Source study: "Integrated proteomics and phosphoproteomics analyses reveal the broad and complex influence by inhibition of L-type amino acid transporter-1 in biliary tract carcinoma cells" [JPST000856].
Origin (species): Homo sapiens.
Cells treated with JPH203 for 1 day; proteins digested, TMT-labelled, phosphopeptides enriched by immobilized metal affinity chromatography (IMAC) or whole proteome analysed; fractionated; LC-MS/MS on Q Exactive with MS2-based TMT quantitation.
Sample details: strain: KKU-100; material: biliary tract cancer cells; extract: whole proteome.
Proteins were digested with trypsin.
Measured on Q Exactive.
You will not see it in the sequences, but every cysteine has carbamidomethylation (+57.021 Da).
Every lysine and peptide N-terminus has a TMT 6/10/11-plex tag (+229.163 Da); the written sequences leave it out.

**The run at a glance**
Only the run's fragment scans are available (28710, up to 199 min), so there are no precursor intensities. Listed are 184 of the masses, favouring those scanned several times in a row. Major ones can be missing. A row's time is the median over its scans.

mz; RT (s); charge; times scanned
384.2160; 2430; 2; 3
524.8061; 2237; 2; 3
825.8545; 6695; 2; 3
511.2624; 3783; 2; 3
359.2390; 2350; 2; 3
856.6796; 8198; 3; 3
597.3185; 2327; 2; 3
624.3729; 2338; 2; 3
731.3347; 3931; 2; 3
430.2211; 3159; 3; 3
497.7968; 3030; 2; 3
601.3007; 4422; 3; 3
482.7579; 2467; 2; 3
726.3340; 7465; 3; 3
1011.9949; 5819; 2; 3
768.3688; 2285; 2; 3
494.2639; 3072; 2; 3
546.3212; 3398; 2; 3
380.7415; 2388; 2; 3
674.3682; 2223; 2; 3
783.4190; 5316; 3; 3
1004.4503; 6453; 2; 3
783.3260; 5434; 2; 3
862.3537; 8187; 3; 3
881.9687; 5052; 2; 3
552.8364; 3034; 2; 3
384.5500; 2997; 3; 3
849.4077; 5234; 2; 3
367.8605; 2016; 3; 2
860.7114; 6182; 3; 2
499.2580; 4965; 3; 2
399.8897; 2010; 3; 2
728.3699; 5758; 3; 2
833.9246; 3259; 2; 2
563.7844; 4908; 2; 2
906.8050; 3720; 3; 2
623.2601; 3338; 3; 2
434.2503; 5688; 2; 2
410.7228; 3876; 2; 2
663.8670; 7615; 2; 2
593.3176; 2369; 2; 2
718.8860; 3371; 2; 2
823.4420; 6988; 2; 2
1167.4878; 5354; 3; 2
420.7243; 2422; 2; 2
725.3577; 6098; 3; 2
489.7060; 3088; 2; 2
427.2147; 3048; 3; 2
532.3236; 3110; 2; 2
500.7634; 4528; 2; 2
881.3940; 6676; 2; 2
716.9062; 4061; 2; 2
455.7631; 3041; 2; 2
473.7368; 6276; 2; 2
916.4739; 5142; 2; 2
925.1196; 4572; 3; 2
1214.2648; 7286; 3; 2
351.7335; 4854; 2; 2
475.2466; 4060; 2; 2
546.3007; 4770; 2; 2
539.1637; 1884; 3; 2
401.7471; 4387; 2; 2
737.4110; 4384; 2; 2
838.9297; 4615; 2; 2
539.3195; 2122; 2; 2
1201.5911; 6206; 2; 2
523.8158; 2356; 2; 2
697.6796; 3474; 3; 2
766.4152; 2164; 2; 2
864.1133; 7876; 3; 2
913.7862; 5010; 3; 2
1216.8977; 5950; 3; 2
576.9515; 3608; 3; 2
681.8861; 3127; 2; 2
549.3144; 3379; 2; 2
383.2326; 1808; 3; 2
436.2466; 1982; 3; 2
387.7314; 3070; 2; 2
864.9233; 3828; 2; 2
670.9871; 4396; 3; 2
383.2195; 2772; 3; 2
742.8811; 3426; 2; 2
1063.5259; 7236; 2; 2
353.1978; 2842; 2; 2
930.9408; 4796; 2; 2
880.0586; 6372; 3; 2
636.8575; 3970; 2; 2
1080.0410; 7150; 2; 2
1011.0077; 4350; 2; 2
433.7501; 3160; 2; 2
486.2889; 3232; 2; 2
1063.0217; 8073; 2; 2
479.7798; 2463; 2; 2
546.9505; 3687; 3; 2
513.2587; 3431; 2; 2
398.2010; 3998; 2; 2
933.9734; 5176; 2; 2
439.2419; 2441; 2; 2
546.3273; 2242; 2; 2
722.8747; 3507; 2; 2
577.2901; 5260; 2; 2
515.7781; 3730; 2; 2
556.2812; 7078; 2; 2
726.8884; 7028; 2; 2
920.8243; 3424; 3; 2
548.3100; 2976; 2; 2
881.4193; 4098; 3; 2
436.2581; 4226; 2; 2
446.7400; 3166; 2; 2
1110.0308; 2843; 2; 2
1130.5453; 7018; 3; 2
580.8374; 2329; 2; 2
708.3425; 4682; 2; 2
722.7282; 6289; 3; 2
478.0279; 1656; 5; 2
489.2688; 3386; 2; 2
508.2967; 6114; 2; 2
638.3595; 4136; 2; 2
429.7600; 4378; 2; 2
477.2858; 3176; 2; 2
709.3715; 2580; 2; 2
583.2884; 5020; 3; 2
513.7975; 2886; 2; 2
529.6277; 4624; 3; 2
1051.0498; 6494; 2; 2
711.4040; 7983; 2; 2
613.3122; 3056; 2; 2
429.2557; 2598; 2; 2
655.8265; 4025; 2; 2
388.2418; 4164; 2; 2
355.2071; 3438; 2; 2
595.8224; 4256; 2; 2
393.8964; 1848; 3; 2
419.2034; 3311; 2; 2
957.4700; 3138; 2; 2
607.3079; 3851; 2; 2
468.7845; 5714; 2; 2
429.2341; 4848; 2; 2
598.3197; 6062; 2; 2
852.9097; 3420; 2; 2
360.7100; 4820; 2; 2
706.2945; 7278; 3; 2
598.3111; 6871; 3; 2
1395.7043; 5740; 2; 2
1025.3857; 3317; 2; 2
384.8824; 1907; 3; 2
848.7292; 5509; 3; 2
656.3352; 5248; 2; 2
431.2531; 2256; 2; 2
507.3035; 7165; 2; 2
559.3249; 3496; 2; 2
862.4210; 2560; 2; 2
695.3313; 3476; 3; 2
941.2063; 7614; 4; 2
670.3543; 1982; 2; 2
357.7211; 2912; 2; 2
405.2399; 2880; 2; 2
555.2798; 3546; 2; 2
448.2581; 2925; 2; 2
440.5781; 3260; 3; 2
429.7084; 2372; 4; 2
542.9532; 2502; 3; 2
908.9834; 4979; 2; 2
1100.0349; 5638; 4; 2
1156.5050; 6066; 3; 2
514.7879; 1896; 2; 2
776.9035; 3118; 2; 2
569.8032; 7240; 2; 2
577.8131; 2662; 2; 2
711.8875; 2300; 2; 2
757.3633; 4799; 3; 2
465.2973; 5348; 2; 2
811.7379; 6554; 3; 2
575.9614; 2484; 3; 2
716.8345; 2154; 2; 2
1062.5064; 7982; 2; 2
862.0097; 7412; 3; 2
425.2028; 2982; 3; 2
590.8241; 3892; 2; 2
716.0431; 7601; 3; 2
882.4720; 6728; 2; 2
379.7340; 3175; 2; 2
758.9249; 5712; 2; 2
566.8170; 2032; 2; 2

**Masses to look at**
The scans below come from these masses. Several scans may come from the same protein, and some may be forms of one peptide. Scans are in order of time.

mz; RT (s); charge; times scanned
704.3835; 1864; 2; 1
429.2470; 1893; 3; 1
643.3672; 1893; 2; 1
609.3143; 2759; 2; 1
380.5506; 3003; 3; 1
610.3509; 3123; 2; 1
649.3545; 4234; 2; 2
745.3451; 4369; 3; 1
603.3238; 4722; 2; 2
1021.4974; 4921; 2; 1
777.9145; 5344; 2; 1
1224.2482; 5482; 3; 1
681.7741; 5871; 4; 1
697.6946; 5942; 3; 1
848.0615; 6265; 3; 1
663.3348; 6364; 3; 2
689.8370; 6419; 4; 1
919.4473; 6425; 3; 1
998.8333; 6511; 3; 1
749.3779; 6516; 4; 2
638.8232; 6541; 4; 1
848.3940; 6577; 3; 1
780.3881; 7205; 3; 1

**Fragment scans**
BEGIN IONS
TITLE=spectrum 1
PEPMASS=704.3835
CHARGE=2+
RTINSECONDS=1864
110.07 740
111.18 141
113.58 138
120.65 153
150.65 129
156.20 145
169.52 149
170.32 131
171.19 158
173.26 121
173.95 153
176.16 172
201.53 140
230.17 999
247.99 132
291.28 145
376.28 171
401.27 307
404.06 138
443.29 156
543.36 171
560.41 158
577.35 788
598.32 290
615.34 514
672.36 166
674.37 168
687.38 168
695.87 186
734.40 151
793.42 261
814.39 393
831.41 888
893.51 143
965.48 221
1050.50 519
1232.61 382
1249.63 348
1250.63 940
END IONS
What each peak is:
230.17,cleaved tag
376.28,y1+
443.29,b2+
577.35,y4+
598.32,b4-NH3+
615.34,b4+
674.37,y5-H2O+
695.87,precursor-NH3++
793.42,y6+
814.39,b6-NH3+
831.41,b6+
965.48,y8+
Proposed sequence: GRGDTDGGSK 0.60

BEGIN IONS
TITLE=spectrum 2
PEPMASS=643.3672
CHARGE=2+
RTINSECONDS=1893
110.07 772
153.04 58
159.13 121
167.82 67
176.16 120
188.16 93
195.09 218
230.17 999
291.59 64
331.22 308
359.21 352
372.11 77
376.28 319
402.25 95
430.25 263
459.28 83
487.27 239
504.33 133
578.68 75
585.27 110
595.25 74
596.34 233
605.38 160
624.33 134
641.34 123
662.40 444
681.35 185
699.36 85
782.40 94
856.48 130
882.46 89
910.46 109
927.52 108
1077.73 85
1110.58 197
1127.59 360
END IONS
What each peak is:
110.07,H immonium
195.09,internal-GH
230.17,cleaved tag
331.22,a1+
359.21,b1+
376.28,y1+
402.25,a2+
430.25,b2+
459.28,a3+
487.27,b3+
504.33,y2+
596.34,a4+
605.38,y3+
624.33,b4+
662.40,y4+
681.35,b5+
782.40,b6+
856.48,y6+
882.46,a7+
910.46,b7+
927.52,y7+
Proposed sequence: EAGHGTQK 0.99

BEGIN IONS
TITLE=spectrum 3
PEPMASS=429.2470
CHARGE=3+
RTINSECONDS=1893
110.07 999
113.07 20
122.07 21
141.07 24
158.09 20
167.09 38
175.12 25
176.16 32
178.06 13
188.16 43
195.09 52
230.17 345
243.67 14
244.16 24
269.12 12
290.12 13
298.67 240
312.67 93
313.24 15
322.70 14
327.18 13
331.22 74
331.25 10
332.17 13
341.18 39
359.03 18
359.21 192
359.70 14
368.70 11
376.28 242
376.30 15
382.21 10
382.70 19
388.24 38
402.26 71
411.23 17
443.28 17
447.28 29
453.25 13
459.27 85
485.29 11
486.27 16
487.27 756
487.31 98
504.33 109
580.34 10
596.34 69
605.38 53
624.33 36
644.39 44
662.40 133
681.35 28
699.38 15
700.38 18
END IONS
The same neutral mass as scan 2, at another charge and at about the same time. The peaks in common include that scan's b1+, b3+, b4+, b5+, y1+, y2+, y3+ and y4+.
What each peak is:
110.07,H immonium
167.09,internal-GH-CO
195.09,internal-GH
230.17,cleaved tag
244.16,y2-NH3++
312.67,b4++
322.70,y4-H2O++
331.22,a1+
332.17,b5-H2O++
341.18,b5++
359.21,b1+
376.28,y1+
382.70,b6-H2O++
402.26,a2+
459.27,a3+
487.27,b3+
487.31,y2-NH3+
504.33,y2+
596.34,a4+
605.38,y3+
624.33,b4+
644.39,y4-H2O+
662.40,y4+
681.35,b5+
Proposed sequence: EAGHGTQK 0.99

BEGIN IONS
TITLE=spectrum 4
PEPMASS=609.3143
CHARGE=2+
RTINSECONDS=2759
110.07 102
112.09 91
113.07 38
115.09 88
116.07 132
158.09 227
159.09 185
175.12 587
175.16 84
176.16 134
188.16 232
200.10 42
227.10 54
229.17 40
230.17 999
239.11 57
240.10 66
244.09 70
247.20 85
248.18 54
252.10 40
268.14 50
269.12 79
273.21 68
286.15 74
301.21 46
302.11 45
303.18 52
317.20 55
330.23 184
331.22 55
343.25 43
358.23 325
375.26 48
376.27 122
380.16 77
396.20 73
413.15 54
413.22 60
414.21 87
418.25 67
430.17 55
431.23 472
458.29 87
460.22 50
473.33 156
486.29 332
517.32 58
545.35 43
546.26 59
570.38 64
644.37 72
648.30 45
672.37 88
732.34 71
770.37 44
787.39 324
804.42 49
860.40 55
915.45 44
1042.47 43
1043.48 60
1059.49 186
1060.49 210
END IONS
What each peak is:
112.09,R-NH3 immonium
158.09,y1-NH3+
159.09,W immonium
175.12,y1+
230.17,cleaved tag
244.09,internal-DQ
286.15,y2-NH3+
302.11,internal-WD
303.18,y2+
330.23,a1+
358.23,b1+
413.22,y3-H2O+
414.21,y3-NH3+
430.17,internal-QWD
431.23,y3+
458.29,a2+
486.29,b2+
546.26,y4+
644.37,a3+
672.37,b3+
732.34,y5+
770.37,b4-NH3+
787.39,b4+
860.40,y6+
915.45,b5+
Proposed sequence: QQWDQQR 0.95

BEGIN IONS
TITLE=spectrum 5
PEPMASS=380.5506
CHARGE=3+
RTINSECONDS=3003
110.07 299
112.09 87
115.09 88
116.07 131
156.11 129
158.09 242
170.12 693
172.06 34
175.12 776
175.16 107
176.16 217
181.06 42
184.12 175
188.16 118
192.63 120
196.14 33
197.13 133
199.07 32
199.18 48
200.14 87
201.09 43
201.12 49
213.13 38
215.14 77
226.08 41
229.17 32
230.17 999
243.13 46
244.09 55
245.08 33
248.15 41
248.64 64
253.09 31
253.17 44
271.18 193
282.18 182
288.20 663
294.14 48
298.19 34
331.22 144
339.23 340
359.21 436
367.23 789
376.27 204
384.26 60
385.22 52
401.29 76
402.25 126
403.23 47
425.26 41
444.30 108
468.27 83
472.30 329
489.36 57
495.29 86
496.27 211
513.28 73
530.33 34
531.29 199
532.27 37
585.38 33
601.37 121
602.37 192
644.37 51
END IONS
What each peak is:
110.07,H immonium
112.09,R-NH3 immonium
158.09,y1-NH3+
175.12,y1+
184.12,b1++
215.14,internal-EI-CO
226.08,internal-EN-H2O
230.17,cleaved tag
243.13,internal-EI
244.09,internal-EN
248.64,b2++
271.18,y2-NH3+
288.20,y2+
339.23,a1+
367.23,b1+
385.22,y3-NH3+
402.25,y3+
468.27,a2+
496.27,b2+
513.28,y4-H2O+
531.29,y4+
644.37,y5+
Proposed sequence: HEIENLR 0.75; else HELENLR 0.25
Mass alone cannot separate the I and L versions.

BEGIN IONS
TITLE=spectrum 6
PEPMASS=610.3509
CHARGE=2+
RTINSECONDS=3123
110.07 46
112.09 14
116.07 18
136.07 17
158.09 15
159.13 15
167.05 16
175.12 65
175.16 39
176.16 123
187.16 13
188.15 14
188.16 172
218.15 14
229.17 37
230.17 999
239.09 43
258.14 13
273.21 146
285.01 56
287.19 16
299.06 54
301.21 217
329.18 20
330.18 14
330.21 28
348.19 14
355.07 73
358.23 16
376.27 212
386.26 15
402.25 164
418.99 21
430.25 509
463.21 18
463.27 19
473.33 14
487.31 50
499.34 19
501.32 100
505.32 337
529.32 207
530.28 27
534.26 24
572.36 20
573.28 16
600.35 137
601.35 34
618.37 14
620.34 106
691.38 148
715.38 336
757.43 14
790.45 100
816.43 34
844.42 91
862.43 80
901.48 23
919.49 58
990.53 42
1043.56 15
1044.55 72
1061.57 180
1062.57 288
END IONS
What each peak is:
230.17,cleaved tag
273.21,a1+
301.21,b1+
376.27,y1+
402.25,a2+
430.25,b2+
487.31,y2-H2O+
501.32,a3+
505.32,y2+
529.32,b3+
572.36,a4+
600.35,b4+
601.35,precursor-H2O++
620.34,y3+
691.38,y4+
715.38,b5+
790.45,y5+
816.43,a6+
844.42,b6+
901.48,y6-H2O+
919.49,y6+
Proposed sequence: AEVADEK 0.99

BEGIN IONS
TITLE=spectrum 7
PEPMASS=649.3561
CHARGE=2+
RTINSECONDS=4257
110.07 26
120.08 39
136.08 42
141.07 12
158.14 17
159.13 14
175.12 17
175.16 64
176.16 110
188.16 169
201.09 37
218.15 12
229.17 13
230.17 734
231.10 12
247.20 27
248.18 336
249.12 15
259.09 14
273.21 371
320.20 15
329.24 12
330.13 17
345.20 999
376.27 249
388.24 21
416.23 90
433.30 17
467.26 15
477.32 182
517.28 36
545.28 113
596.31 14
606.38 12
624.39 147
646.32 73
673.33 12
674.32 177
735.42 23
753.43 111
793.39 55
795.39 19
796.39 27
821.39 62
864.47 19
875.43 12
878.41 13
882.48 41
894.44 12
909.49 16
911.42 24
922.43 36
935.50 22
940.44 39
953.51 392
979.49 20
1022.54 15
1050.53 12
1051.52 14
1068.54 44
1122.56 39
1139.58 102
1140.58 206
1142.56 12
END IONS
What each peak is:
120.08,F immonium
201.09,internal-AE
230.17,cleaved tag
231.10,internal-EE-CO
249.12,internal-FT
259.09,internal-EE
330.13,internal-AEE
345.20,b1+
376.27,y1+
388.24,a2+
416.23,b2+
477.32,y2+
517.28,a3+
545.28,b3+
606.38,y3-H2O+
624.39,y3+
646.32,a4+
674.32,b4+
735.42,y4-H2O+
753.43,y4+
793.39,a5+
821.39,b5+
864.47,y5-H2O+
882.48,y5+
894.44,a6+
922.43,b6+
935.50,y6-H2O+
953.51,y6+
Proposed sequence: N(deam)AEEFTK 0.99

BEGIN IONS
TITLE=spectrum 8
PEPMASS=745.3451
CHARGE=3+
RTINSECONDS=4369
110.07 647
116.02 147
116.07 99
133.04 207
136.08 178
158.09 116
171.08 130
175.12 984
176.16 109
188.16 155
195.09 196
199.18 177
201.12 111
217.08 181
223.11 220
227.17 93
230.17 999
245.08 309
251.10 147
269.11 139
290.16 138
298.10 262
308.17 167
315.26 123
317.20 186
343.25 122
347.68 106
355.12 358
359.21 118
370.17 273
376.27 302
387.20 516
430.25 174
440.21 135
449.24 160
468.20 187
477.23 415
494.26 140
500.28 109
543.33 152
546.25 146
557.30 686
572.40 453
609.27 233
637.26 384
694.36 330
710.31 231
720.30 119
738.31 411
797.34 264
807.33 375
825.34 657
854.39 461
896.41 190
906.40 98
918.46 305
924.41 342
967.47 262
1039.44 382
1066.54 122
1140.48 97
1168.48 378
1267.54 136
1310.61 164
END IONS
What each peak is:
110.07,H immonium
133.04,C(cam) immonium
158.09,y1-NH3+
175.12,y1+
195.09,internal-HG
217.08,internal-N(deam)E-CO
230.17,cleaved tag
245.08,internal-N(deam)E
298.10,internal-CH
308.17,internal-HGI
317.20,b1+
347.68,y6++
355.12,internal-CHG
370.17,y3-NH3+
387.20,y3+
449.24,a2+
468.20,internal-ICHG
477.23,b2+
500.28,y4+
557.30,y5+
609.27,a3+
637.26,b3+
694.36,y6+
710.31,a4+
720.30,b4-H2O+
738.31,b4+
797.34,a5+
807.33,b5-H2O+
825.34,b5+
854.39,y7+
896.41,a6+
906.40,b6-H2O+
924.41,b6+
967.47,y8+
1039.44,b7+
1066.54,y9+
1140.48,a8+
1168.48,b8+
1267.54,b9+
1310.61,y11+
Proposed sequence: SCCTSVN(deam)EVICHGIPDR 0.99

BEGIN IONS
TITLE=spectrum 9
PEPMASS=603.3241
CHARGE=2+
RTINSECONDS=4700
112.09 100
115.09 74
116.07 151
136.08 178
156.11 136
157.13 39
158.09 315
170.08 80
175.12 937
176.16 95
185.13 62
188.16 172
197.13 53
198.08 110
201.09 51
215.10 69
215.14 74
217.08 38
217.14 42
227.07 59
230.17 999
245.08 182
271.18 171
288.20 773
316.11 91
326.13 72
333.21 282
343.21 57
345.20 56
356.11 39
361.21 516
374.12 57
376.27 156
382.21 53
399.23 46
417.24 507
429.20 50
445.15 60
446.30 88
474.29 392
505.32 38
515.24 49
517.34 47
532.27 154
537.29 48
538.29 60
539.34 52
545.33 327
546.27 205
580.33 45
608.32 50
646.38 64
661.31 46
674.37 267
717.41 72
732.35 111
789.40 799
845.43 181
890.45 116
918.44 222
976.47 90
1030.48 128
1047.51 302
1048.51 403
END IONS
What each peak is:
112.09,R-NH3 immonium
157.13,internal-LA-CO
158.09,y1-NH3+
175.12,y1+
185.13,internal-LA
201.09,internal-AE
217.08,internal-ED-CO
227.07,internal-ED-H2O
230.17,cleaved tag
245.08,internal-ED
271.18,y2-NH3+
288.20,y2+
316.11,internal-AED
333.21,a1+
356.11,internal-EDE-H2O
361.21,b1+
374.12,internal-EDE
399.23,y3-H2O+
417.24,y3+
429.20,internal-LAED
445.15,internal-AEDE
446.30,a2+
474.29,b2+
515.24,y4-NH3+
517.34,a3+
532.27,y4+
545.33,b3+
646.38,a4+
661.31,y5+
674.37,b4+
732.35,y6+
789.40,b5+
845.43,y7+
890.45,a6+
918.44,b6+
Proposed sequence: MLAEDELR 0.99

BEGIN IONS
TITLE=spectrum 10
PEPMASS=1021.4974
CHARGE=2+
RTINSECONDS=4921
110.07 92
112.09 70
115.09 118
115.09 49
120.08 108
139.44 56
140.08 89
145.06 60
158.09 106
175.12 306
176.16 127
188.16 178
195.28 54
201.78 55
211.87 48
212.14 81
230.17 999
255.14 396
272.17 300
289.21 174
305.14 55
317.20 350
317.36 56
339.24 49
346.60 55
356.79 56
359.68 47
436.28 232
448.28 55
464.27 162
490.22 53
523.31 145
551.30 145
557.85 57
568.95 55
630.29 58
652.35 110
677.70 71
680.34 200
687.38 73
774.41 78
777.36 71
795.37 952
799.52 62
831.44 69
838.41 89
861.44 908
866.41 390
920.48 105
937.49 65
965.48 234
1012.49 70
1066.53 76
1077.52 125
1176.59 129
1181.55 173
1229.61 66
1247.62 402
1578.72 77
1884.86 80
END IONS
What each peak is:
112.09,R-NH3 immonium
120.08,F immonium
145.06,internal-SG
158.09,y1-NH3+
175.12,y1+
230.17,cleaved tag
255.14,y2-NH3+
272.17,y2+
289.21,a1+
317.20,b1+
436.28,a2+
464.27,b2+
523.31,a3+
551.30,b3+
652.35,a4+
680.34,b4+
687.38,y7+
774.41,y8+
777.36,b5-H2O+
795.37,b5+
838.41,a6+
861.44,y9+
866.41,b6+
937.49,a7+
965.48,b7+
1012.49,precursor-H2O++
1066.53,b8+
1077.52,y11+
1176.59,y12+
1181.55,b9+
1229.61,y13-H2O+
1247.62,y13+
1578.72,y16+
Proposed sequence: SFSEDAVTDSSGSGTLPR 0.99

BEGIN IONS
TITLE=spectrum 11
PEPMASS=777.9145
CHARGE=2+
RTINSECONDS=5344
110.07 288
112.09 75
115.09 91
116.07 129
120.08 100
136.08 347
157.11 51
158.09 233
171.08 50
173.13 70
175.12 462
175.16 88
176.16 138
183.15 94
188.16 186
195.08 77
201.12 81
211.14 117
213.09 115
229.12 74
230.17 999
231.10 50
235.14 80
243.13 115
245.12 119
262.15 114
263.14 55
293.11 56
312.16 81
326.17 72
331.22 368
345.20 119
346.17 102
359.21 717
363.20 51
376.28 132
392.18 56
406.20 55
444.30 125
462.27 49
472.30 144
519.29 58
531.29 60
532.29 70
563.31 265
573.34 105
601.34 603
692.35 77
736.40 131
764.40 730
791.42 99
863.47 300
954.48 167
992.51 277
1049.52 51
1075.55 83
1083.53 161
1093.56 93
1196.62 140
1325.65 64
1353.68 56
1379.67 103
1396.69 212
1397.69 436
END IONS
What each peak is:
112.09,R-NH3 immonium
136.08,Y immonium
157.11,y1-H2O+
158.09,y1-NH3+
173.13,internal-TV-CO
175.12,y1+
201.12,internal-TV
213.09,internal-ET-H2O
229.12,internal-VE
230.17,cleaved tag
231.10,internal-ET
235.14,internal-YV-CO
243.13,internal-IE
245.12,y2-NH3+
262.15,y2+
263.14,internal-YV
293.11,internal-EY
331.22,a1+
346.17,y3-NH3+
359.21,b1+
363.20,y3+
392.18,internal-EYV
406.20,internal-IEY
444.30,a2+
462.27,y4+
472.30,b2+
563.31,y5+
573.34,a3+
601.34,b3+
692.35,y6+
736.40,a4+
764.40,b4+
791.42,y7+
863.47,b5+
954.48,y8+
992.51,b6+
1075.55,b7-H2O+
1083.53,y9+
1093.56,b7+
1196.62,y10+
Proposed sequence: EIEYVETVTSR 0.99

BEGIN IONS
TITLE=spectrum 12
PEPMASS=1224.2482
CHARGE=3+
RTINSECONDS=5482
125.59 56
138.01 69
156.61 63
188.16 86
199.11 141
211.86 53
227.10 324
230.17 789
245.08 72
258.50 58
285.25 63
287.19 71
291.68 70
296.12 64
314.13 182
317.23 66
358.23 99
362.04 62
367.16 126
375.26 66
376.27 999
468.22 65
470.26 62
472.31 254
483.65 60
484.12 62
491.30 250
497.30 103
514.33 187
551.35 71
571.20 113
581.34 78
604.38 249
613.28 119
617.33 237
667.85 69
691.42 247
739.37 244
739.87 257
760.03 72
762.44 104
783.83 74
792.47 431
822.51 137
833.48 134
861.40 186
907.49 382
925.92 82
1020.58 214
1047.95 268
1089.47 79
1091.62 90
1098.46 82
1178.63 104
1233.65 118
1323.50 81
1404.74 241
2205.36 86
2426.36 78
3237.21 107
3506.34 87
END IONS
What each peak is:
199.11,internal-PE-CO
227.10,internal-PE
230.17,cleaved tag
245.08,internal-DE
287.19,b1+
296.12,internal-PES-H2O
314.13,internal-PES
358.23,b2+
376.27,y1+
491.30,y2+
497.30,b3-NH3+
514.33,b3+
571.20,internal-PGGDED
604.38,y3+
613.28,internal-PESALD
617.33,b12++
691.42,y4+
739.37,b14++
739.87,b14++ iso1
762.44,b6-NH3+
792.47,y5+
833.48,b7-NH3+
861.40,b16++
907.49,y6+
925.92,b17++
1020.58,y7+
1047.95,b19++
1089.47,b20-H2O++
1091.62,y8+
1098.46,b20++
1178.63,y9+
1233.65,b12+
1404.74,y11+
Proposed sequence: GARPPAAGPGGDEDEDEEDTAPESALDTSLDK 0.99

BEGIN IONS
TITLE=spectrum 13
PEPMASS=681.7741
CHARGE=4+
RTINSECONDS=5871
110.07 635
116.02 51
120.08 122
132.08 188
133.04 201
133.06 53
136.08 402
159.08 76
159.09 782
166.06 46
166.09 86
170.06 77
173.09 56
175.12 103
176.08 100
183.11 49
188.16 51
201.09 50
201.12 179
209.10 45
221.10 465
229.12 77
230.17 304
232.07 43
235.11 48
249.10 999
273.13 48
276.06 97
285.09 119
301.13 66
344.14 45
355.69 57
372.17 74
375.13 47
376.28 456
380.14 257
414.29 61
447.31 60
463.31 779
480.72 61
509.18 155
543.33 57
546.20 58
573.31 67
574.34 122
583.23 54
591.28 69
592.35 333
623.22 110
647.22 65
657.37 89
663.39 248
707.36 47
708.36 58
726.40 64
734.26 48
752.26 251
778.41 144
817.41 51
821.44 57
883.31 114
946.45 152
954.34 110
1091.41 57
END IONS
What each peak is: no assignments
Proposed sequence: unknown

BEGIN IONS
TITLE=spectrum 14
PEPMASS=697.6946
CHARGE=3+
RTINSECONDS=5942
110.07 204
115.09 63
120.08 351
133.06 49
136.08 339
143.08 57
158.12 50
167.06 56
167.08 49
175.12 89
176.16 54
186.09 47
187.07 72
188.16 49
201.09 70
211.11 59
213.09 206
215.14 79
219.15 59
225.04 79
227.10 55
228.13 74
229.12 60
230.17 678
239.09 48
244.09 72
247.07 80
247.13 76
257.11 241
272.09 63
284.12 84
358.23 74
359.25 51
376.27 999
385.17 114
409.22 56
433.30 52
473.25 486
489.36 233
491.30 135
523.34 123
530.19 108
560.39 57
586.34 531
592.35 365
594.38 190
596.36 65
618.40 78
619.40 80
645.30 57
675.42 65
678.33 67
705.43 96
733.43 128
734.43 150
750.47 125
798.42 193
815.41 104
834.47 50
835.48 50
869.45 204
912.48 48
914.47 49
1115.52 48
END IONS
What each peak is:
230.17,cleaved tag
284.12,internal-PN(deam)A
358.23,b1+
359.25,y1-NH3+
376.27,y1+
473.25,b2+
491.30,y2+
530.19,internal-PN(deam)AMN(deam)
586.34,b3+
592.35,y3+
705.43,y4+
798.42,b5+
834.47,y5+
835.48,y5+ iso1
869.45,b6+
1115.52,b8+
Proposed sequence: QDLPN(deam)AMN(deam)AAEITDK 0.98

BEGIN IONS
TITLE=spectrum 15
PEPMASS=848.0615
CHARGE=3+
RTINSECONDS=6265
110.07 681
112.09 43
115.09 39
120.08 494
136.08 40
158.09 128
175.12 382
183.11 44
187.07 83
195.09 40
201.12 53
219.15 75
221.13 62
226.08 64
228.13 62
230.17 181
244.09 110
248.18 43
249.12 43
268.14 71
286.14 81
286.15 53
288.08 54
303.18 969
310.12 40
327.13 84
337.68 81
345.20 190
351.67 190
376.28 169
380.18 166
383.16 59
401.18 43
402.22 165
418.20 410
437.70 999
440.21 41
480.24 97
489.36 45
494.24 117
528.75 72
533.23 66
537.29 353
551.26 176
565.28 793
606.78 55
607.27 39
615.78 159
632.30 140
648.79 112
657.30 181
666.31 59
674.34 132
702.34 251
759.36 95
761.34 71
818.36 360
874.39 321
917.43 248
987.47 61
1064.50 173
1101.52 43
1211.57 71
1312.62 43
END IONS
What each peak is:
110.07,H immonium
112.09,R-NH3 immonium
120.08,F immonium
136.08,Y immonium
158.09,y1-NH3+
175.12,y1+
187.07,internal-GE
195.09,internal-HG
221.13,internal-TF-CO
226.08,internal-NE-H2O
228.13,internal-LN
230.17,cleaved tag
244.09,internal-NE
249.12,internal-TF
286.14,internal-GDL
286.15,y3-NH3+
288.08,internal-DDG
303.18,y3+
310.12,internal-HGD
345.20,b1+
351.67,b4++
380.18,b5++
401.18,y4-NH3+
402.22,b2+
418.20,y4+
437.70,b6++
494.24,b7++
533.23,y5+
537.29,a3+
551.26,b8++
565.28,b3+
606.78,b9-H2O++
607.27,b9-NH3++
615.78,b9++
632.30,y6+
657.30,b10-H2O++
666.31,b10++
674.34,a4+
702.34,b4+
759.36,b5+
761.34,y7+
818.36,y8+
874.39,b6+
917.43,y9+
987.47,b7+
1064.50,y10+
1101.52,b8+
1211.57,y11+
1312.62,y12+
Proposed sequence: N(deam)GYHGDLNETFFVGEVDDGAR 0.99

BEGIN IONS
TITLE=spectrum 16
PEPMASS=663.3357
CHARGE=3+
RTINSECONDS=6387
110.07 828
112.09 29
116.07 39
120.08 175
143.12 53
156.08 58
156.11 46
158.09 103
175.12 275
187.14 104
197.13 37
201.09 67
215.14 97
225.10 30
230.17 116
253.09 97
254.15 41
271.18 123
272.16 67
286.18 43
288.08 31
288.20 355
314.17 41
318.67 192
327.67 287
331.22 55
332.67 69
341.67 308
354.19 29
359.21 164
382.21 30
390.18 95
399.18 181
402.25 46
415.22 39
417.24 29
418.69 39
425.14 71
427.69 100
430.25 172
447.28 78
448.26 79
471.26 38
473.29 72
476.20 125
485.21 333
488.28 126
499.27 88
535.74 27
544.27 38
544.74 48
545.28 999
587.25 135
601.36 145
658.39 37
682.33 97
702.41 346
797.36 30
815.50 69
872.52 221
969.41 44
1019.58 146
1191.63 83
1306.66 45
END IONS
What each peak is:
110.07,H immonium
112.09,R-NH3 immonium
120.08,F immonium
158.09,y1-NH3+
175.12,y1+
187.14,internal-IT-CO
197.13,internal-IT-H2O
201.09,internal-AE
215.14,internal-IT
225.10,internal-N(deam)H-CO
230.17,cleaved tag
253.09,internal-N(deam)H
254.15,internal-GIT-H2O
271.18,y2-NH3+
272.16,internal-GIT
286.18,internal-TLA
288.08,internal-DGD
288.20,y2+
314.17,internal-LAE
331.22,a1+
332.67,b4-H2O++
341.67,b4++
359.21,b1+
390.18,b5-H2O++
399.18,b5++
402.25,a2+
415.22,internal-TLAE
417.24,y3+
418.69,b6-H2O++
425.14,internal-N(deam)HDG
427.69,b6++
430.25,b2+
471.26,y4-NH3+
476.20,b7-H2O++
485.21,b7++
488.28,y4+
545.28,b3+
587.25,b9++
601.36,y5+
682.33,b4+
702.41,y6+
797.36,b5+
815.50,y7+
872.52,y8+
969.41,b7+
1019.58,y9+
1191.63,y11+
1306.66,y12+
Proposed sequence: EAN(deam)HDGDFGITLAELR 0.99

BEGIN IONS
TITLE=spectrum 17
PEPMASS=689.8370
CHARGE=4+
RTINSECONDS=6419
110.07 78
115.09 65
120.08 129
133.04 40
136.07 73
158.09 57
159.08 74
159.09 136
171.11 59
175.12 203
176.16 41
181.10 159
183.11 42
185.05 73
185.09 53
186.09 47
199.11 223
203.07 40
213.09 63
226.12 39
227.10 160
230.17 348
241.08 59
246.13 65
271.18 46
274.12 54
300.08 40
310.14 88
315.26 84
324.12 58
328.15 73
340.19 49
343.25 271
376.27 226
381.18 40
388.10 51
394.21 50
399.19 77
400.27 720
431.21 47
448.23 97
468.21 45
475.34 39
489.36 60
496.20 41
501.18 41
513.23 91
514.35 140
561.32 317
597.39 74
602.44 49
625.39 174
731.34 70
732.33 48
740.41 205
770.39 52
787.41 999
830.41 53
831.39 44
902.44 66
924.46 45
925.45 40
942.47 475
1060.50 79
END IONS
What each peak is:
133.04,C(cam) immonium
158.09,y1-NH3+
159.08,internal-SA
171.11,internal-PT-CO
175.12,y1+
181.10,internal-PT-H2O
185.05,internal-DS-H2O
185.09,internal-DP-CO
186.09,internal-AN
199.11,internal-PT
203.07,internal-DS
213.09,internal-DP
226.12,internal-PQ
227.10,internal-PE
230.17,cleaved tag
246.13,internal-LC-CO
271.18,y2-NH3+
274.12,internal-LC
310.14,internal-PTE-H2O
315.26,a1+
328.15,internal-PTE
340.19,internal-PEL
343.25,b1+
394.21,y6++
399.19,internal-PTEA
400.27,b2+
431.21,y3-NH3+
448.23,y3+
513.23,internal-PTEAN
561.32,y4+
597.39,a4+
625.39,b4+
740.41,b5+
770.39,y6-NH3+
787.41,y6+
902.44,y7+
924.46,b7-H2O+
925.45,b7-NH3+
942.47,b7+
1060.50,y9+
Proposed sequence: LGPQDSDPTEANLESADPELCIR 0.99

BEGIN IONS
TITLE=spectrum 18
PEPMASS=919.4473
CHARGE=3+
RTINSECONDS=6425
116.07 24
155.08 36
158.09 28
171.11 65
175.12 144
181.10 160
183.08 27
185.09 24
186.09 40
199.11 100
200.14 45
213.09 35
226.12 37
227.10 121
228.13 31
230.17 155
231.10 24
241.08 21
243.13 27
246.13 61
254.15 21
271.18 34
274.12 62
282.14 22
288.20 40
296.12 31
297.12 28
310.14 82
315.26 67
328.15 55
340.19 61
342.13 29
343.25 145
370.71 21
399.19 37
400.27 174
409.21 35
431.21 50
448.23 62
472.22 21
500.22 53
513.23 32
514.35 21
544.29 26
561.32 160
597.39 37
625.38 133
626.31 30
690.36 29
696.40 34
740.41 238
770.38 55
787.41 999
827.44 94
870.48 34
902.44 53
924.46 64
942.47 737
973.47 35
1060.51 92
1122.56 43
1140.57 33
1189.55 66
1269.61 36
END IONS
The same neutral mass as scan 17, in a different charge state and at about the same time. Shared peaks include that scan's b5+, b7+, y1+, y3+, y4+, y6+, y7+ and y9+.
What each peak is:
155.08,internal-GP
158.09,y1-NH3+
171.11,internal-PT-CO
175.12,y1+
181.10,internal-PT-H2O
185.09,internal-DP-CO
186.09,internal-AN
199.11,internal-PT
200.14,internal-NL-CO
213.09,internal-DP
226.12,internal-PQ
227.10,internal-PE
228.13,internal-NL
230.17,cleaved tag
231.10,internal-TE
243.13,internal-LE
246.13,internal-LC-CO
271.18,y2-NH3+
274.12,internal-LC
288.20,y2+
310.14,internal-PTE-H2O
315.26,a1+
328.15,internal-PTE
340.19,internal-PEL
342.13,internal-DPE
343.25,b1+
399.19,internal-PTEA
400.27,b2+
431.21,y3-NH3+
448.23,y3+
500.22,internal-PELC
513.23,internal-PTEAN
544.29,y4-NH3+
561.32,y4+
597.39,a4+
625.38,b4+
626.31,internal-PTEANL
690.36,y5+
740.41,b5+
770.38,y6-NH3+
787.41,y6+
827.44,b6+
902.44,y7+
924.46,b7-H2O+
942.47,b7+
973.47,y8+
1060.51,y9+
1122.56,b9-H2O+
1140.57,b9+
1189.55,y10+
1269.61,b10+
Proposed sequence: LGPQDSDPTEANLESADPELCIR 0.99

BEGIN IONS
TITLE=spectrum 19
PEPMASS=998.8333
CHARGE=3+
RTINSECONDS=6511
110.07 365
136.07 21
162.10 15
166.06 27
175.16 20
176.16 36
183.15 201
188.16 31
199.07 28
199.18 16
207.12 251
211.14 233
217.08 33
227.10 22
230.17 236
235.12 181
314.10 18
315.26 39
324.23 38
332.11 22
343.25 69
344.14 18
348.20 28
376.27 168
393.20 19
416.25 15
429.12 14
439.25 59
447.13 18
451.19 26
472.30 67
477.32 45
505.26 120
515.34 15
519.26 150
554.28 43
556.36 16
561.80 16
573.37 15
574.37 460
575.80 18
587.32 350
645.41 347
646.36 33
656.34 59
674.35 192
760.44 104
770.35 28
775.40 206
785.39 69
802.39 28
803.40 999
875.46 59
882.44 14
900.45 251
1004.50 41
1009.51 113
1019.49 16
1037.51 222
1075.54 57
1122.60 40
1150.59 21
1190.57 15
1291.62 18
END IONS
What each peak is:
110.07,H immonium
183.15,internal-IP-CO
199.07,internal-SE-H2O
207.12,internal-PH-CO
211.14,internal-IP
217.08,internal-SE
227.10,internal-EP
230.17,cleaved tag
235.12,internal-PH
314.10,internal-EDS-H2O
315.26,a1+
324.23,internal-IPL
332.11,internal-EDS
343.25,b1+
344.14,internal-IDD
348.20,internal-PHI
376.27,y1+
439.25,internal-PLID
447.13,internal-DDTD
451.19,internal-SEPH
472.30,b2+
477.32,y2+
519.26,b7++
554.28,internal-PLIDD
556.36,y3-H2O+
574.37,y3+
575.80,b8++
587.32,b3+
645.41,y4+
646.36,a4+
656.34,b4-H2O+
674.35,b4+
760.44,y5+
775.40,a5+
785.39,b5-H2O+
803.40,b5+
875.46,y6+
882.44,b6-H2O+
900.45,b6+
1004.50,y7+
1009.51,a7+
1019.49,b7-H2O+
1037.51,b7+
1075.54,y8+
1122.60,a8+
1150.59,b8+
1190.57,y9+
1291.62,y10+
Proposed sequence: IEDSEPHIPLIDDTDAEDDAPTK 0.99

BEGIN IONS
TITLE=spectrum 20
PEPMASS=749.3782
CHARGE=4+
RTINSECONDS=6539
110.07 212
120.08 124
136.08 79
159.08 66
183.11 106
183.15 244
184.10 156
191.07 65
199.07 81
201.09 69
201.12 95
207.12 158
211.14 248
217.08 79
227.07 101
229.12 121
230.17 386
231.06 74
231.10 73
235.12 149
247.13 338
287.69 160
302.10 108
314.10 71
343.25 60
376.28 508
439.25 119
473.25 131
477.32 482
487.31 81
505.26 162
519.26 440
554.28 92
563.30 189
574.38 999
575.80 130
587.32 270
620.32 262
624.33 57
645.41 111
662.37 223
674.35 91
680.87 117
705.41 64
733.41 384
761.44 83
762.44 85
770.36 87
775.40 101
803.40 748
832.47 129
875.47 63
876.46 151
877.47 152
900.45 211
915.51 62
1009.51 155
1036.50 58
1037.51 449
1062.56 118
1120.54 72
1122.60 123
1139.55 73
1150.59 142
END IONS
The same neutral mass as scan 19, at another charge and at about the same time. The peaks in common include that scan's b7++, b8+, b8++, y1+, y2+, y3+, y4+ and y6+.
What each peak is:
110.07,H immonium
183.15,internal-IP-CO
199.07,internal-SE-H2O
201.09,internal-AE
201.12,internal-ID-CO
207.12,internal-PH-CO
211.14,internal-IP
217.08,internal-SE
229.12,internal-ID
230.17,cleaved tag
231.06,internal-DD
235.12,internal-PH
287.69,y3++
302.10,internal-DDA
343.25,b1+
376.28,y1+
439.25,internal-PLID
477.32,y2+
519.26,b7++
554.28,internal-PLIDD
574.38,y3+
575.80,b8++
587.32,b3+
624.33,b9++
645.41,y4+
674.35,b4+
680.87,b10++
775.40,a5+
803.40,b5+
875.47,y6+
900.45,b6+
1009.51,a7+
1037.51,b7+
1122.60,a8+
1150.59,b8+
Proposed sequence: IEDSEPHIPLIDDTDAEDDAPTK 0.99

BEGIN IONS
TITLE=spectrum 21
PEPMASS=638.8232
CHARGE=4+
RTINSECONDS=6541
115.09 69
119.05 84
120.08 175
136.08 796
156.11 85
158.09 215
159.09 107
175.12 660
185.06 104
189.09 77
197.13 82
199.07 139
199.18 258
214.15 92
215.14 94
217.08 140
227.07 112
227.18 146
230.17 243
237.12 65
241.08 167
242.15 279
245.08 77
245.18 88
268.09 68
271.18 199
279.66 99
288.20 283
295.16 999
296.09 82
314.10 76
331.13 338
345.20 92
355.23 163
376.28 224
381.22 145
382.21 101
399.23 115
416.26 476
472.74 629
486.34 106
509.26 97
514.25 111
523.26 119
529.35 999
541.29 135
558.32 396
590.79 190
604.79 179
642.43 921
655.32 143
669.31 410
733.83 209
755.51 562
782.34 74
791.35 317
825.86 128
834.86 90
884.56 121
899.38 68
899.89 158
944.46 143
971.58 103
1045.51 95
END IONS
What each peak is:
136.08,Y immonium
158.09,y1-NH3+
175.12,y1+
189.09,internal-DT-CO
199.07,internal-DT-H2O
199.18,internal-LL-CO
214.15,internal-LQ-CO
217.08,internal-DT
227.07,internal-ED-H2O
227.18,internal-LL
230.17,cleaved tag
242.15,internal-LQ
245.08,internal-ED
271.18,y2-NH3+
279.66,b3++
288.20,y2+
355.23,internal-LLQ
399.23,y3-NH3+
416.26,y3+
472.74,b7++
514.25,b8-H2O++
523.26,b8++
529.35,y4+
541.29,b3-NH3+
558.32,b3+
604.79,b9++
642.43,y5+
669.31,b10++
733.83,b11++
755.51,y6+
782.34,b12-H2O++
791.35,b12++
825.86,b13-H2O++
834.86,b13++
884.56,y7+
899.38,b14++
944.46,b7+
971.58,y8+
1045.51,b8+
Proposed sequence: GRDPSSDTYEEDSELLLQIR 0.99

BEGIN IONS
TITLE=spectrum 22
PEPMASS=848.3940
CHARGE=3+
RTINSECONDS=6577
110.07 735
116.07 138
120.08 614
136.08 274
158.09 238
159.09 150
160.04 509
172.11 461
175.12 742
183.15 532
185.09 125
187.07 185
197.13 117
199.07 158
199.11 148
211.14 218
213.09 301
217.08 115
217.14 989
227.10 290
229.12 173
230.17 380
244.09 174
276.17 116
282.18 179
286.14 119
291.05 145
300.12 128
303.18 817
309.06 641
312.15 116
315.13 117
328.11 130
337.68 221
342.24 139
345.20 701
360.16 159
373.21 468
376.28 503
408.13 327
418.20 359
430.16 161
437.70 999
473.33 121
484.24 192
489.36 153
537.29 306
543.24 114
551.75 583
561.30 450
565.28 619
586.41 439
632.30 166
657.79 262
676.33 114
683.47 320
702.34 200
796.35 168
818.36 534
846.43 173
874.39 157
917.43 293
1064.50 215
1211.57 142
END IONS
What each peak is:
110.07,H immonium
120.08,F immonium
136.08,Y immonium
158.09,y1-NH3+
175.12,y1+
187.07,internal-GE
229.12,internal-DL
230.17,cleaved tag
244.09,internal-NE
286.14,internal-GDL
303.18,y3+
345.20,b1+
418.20,y4+
437.70,b6++
537.29,a3+
565.28,b3+
632.30,y6+
657.79,b10-NH3++
702.34,b4+
818.36,y8+
874.39,b6+
917.43,y9+
1064.50,y10+
1211.57,y11+
Proposed sequence: N(deam)GYHGDLNETFFVGEVDDGAR via the M+1 peak 0.60; else N(deam)GYHGDLN(deam)ETFFVGEVDDGAR 0.30
The 1 Da shift has two readings: isotope or deamidation.

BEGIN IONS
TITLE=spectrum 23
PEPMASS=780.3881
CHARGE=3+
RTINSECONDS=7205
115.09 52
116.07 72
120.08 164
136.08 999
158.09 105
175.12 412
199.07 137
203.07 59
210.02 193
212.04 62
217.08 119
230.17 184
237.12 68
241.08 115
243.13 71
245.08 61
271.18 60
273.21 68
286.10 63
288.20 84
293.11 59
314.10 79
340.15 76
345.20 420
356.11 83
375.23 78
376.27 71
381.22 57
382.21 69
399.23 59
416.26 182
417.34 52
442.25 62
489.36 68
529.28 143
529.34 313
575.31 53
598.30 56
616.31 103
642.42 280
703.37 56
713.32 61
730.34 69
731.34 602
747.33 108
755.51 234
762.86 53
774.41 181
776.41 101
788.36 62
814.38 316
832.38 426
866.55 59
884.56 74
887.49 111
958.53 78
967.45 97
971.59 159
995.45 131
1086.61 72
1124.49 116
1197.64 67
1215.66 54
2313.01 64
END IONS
Against scan 21, this peptide measures about 213.12 Da lighter. Recurring here: that scan's y1+, y2+, y3+, y4+, y5+, y6+, y7+ and y8+. Moved by the same mass: scan 21's b3+ to 345.20 (b1+ here), b7+ to 731.34 (b5+ here), b8+ to 832.38 (b6+ here).
What each peak is:
136.08,Y immonium
158.09,y1-NH3+
175.12,y1+
199.07,internal-DT-H2O
203.07,internal-SD
217.08,internal-DT
230.17,cleaved tag
243.13,internal-EL
245.08,internal-ED
271.18,y2-NH3+
288.20,y2+
293.11,internal-YE
345.20,b1+
399.23,y3-NH3+
416.26,y3+
442.25,b2+
529.28,b3+
529.34,y4+
598.30,b4-H2O+
616.31,b4+
642.42,y5+
713.32,b5-H2O+
731.34,b5+
755.51,y6+
814.38,b6-H2O+
832.38,b6+
866.55,y7-H2O+
884.56,y7+
967.45,a7+
971.59,y8+
995.45,b7+
1086.61,y9+
1124.49,b8+
1197.64,y10-H2O+
1215.66,y10+
Proposed sequence: DPSSDTYEEDSELLLQIR 0.99

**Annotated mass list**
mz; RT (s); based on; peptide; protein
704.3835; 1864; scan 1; GRGDTDGGSK (uncertain); INF2, if the peptide is right
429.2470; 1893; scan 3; EAGHGTQK; ATP2B1
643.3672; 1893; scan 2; EAGHGTQK; ATP2B1
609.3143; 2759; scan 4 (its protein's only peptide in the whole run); QQWDQQR; PET117 (rests on one peptide)
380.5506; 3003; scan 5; HEIENLR (I or L uncertain); INF2 (or a close relative)
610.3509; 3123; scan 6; AEVADEK; PRKCA (or a close relative)
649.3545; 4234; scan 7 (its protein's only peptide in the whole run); N(deam)AEEFTK; UBE2L3 (or a close relative) (rests on one peptide)
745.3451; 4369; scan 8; SCCTSVN(deam)EVICHGIPDR; METAP1
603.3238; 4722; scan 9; MLAEDELR; ARF1 (or a close relative)
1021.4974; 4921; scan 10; SFSEDAVTDSSGSGTLPR; INF2
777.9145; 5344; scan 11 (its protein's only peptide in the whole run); EIEYVETVTSR; BAIAP2L1 (rests on one peptide)
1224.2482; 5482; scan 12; GARPPAAGPGGDEDEDEEDTAPESALDTSLDK; INF2
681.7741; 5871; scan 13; not assigned; -
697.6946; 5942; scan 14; QDLPN(deam)AMN(deam)AAEITDK; ARF1 (or a close relative)
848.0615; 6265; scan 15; N(deam)GYHGDLNETFFVGEVDDGAR; METAP1
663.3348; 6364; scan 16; EAN(deam)HDGDFGITLAELR; ATP2B1
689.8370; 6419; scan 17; LGPQDSDPTEANLESADPELCIR; INF2
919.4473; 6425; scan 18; LGPQDSDPTEANLESADPELCIR; INF2
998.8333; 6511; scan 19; IEDSEPHIPLIDDTDAEDDAPTK; ATP2B1
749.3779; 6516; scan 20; IEDSEPHIPLIDDTDAEDDAPTK; ATP2B1
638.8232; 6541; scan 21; GRDPSSDTYEEDSELLLQIR; SAE1
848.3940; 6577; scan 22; N(deam)GYHGDLNETFFVGEVDDGAR via the M+1 peak (uncertain); METAP1
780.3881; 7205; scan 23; DPSSDTYEEDSELLLQIR; SAE1

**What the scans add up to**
- Scans 2, 3, 16, 19 and 20: 3 peptides of Plasma membrane calcium-transporting ATPase 1 (ATP2B1, P20020). These scans cover residues 20-35, 1071-1078 and 1152-1174 of its 1220 residues.
- Scans 5, 10, 12, 17 and 18: 4 peptides of Inverted formin-2 (INF2, Q27J81). These scans cover residues 18-40, 683-689 and 1160-1209 of its 1249 residues. 1 of the peptides could also come from a close relative. Scan 1 may belong here too.
- Scans 8, 15 and 22: 2 peptides of Methionine aminopeptidase 1 (METAP1, P53582). These scans cover residues 192-208 and 226-246 of its 386 residues.
- Scans 9 and 14: 2 peptides of ADP-ribosylation factor 1 (ARF1, P84077). These scans cover residues 110-117 and 128-142 of its 181 residues. Each could also come from a close relative.
- Scans 21 and 23: 2 peptides of SUMO-activating enzyme subunit 1 (SAE1, Q9UBE0). These scans cover residues 254-273 of its 346 residues.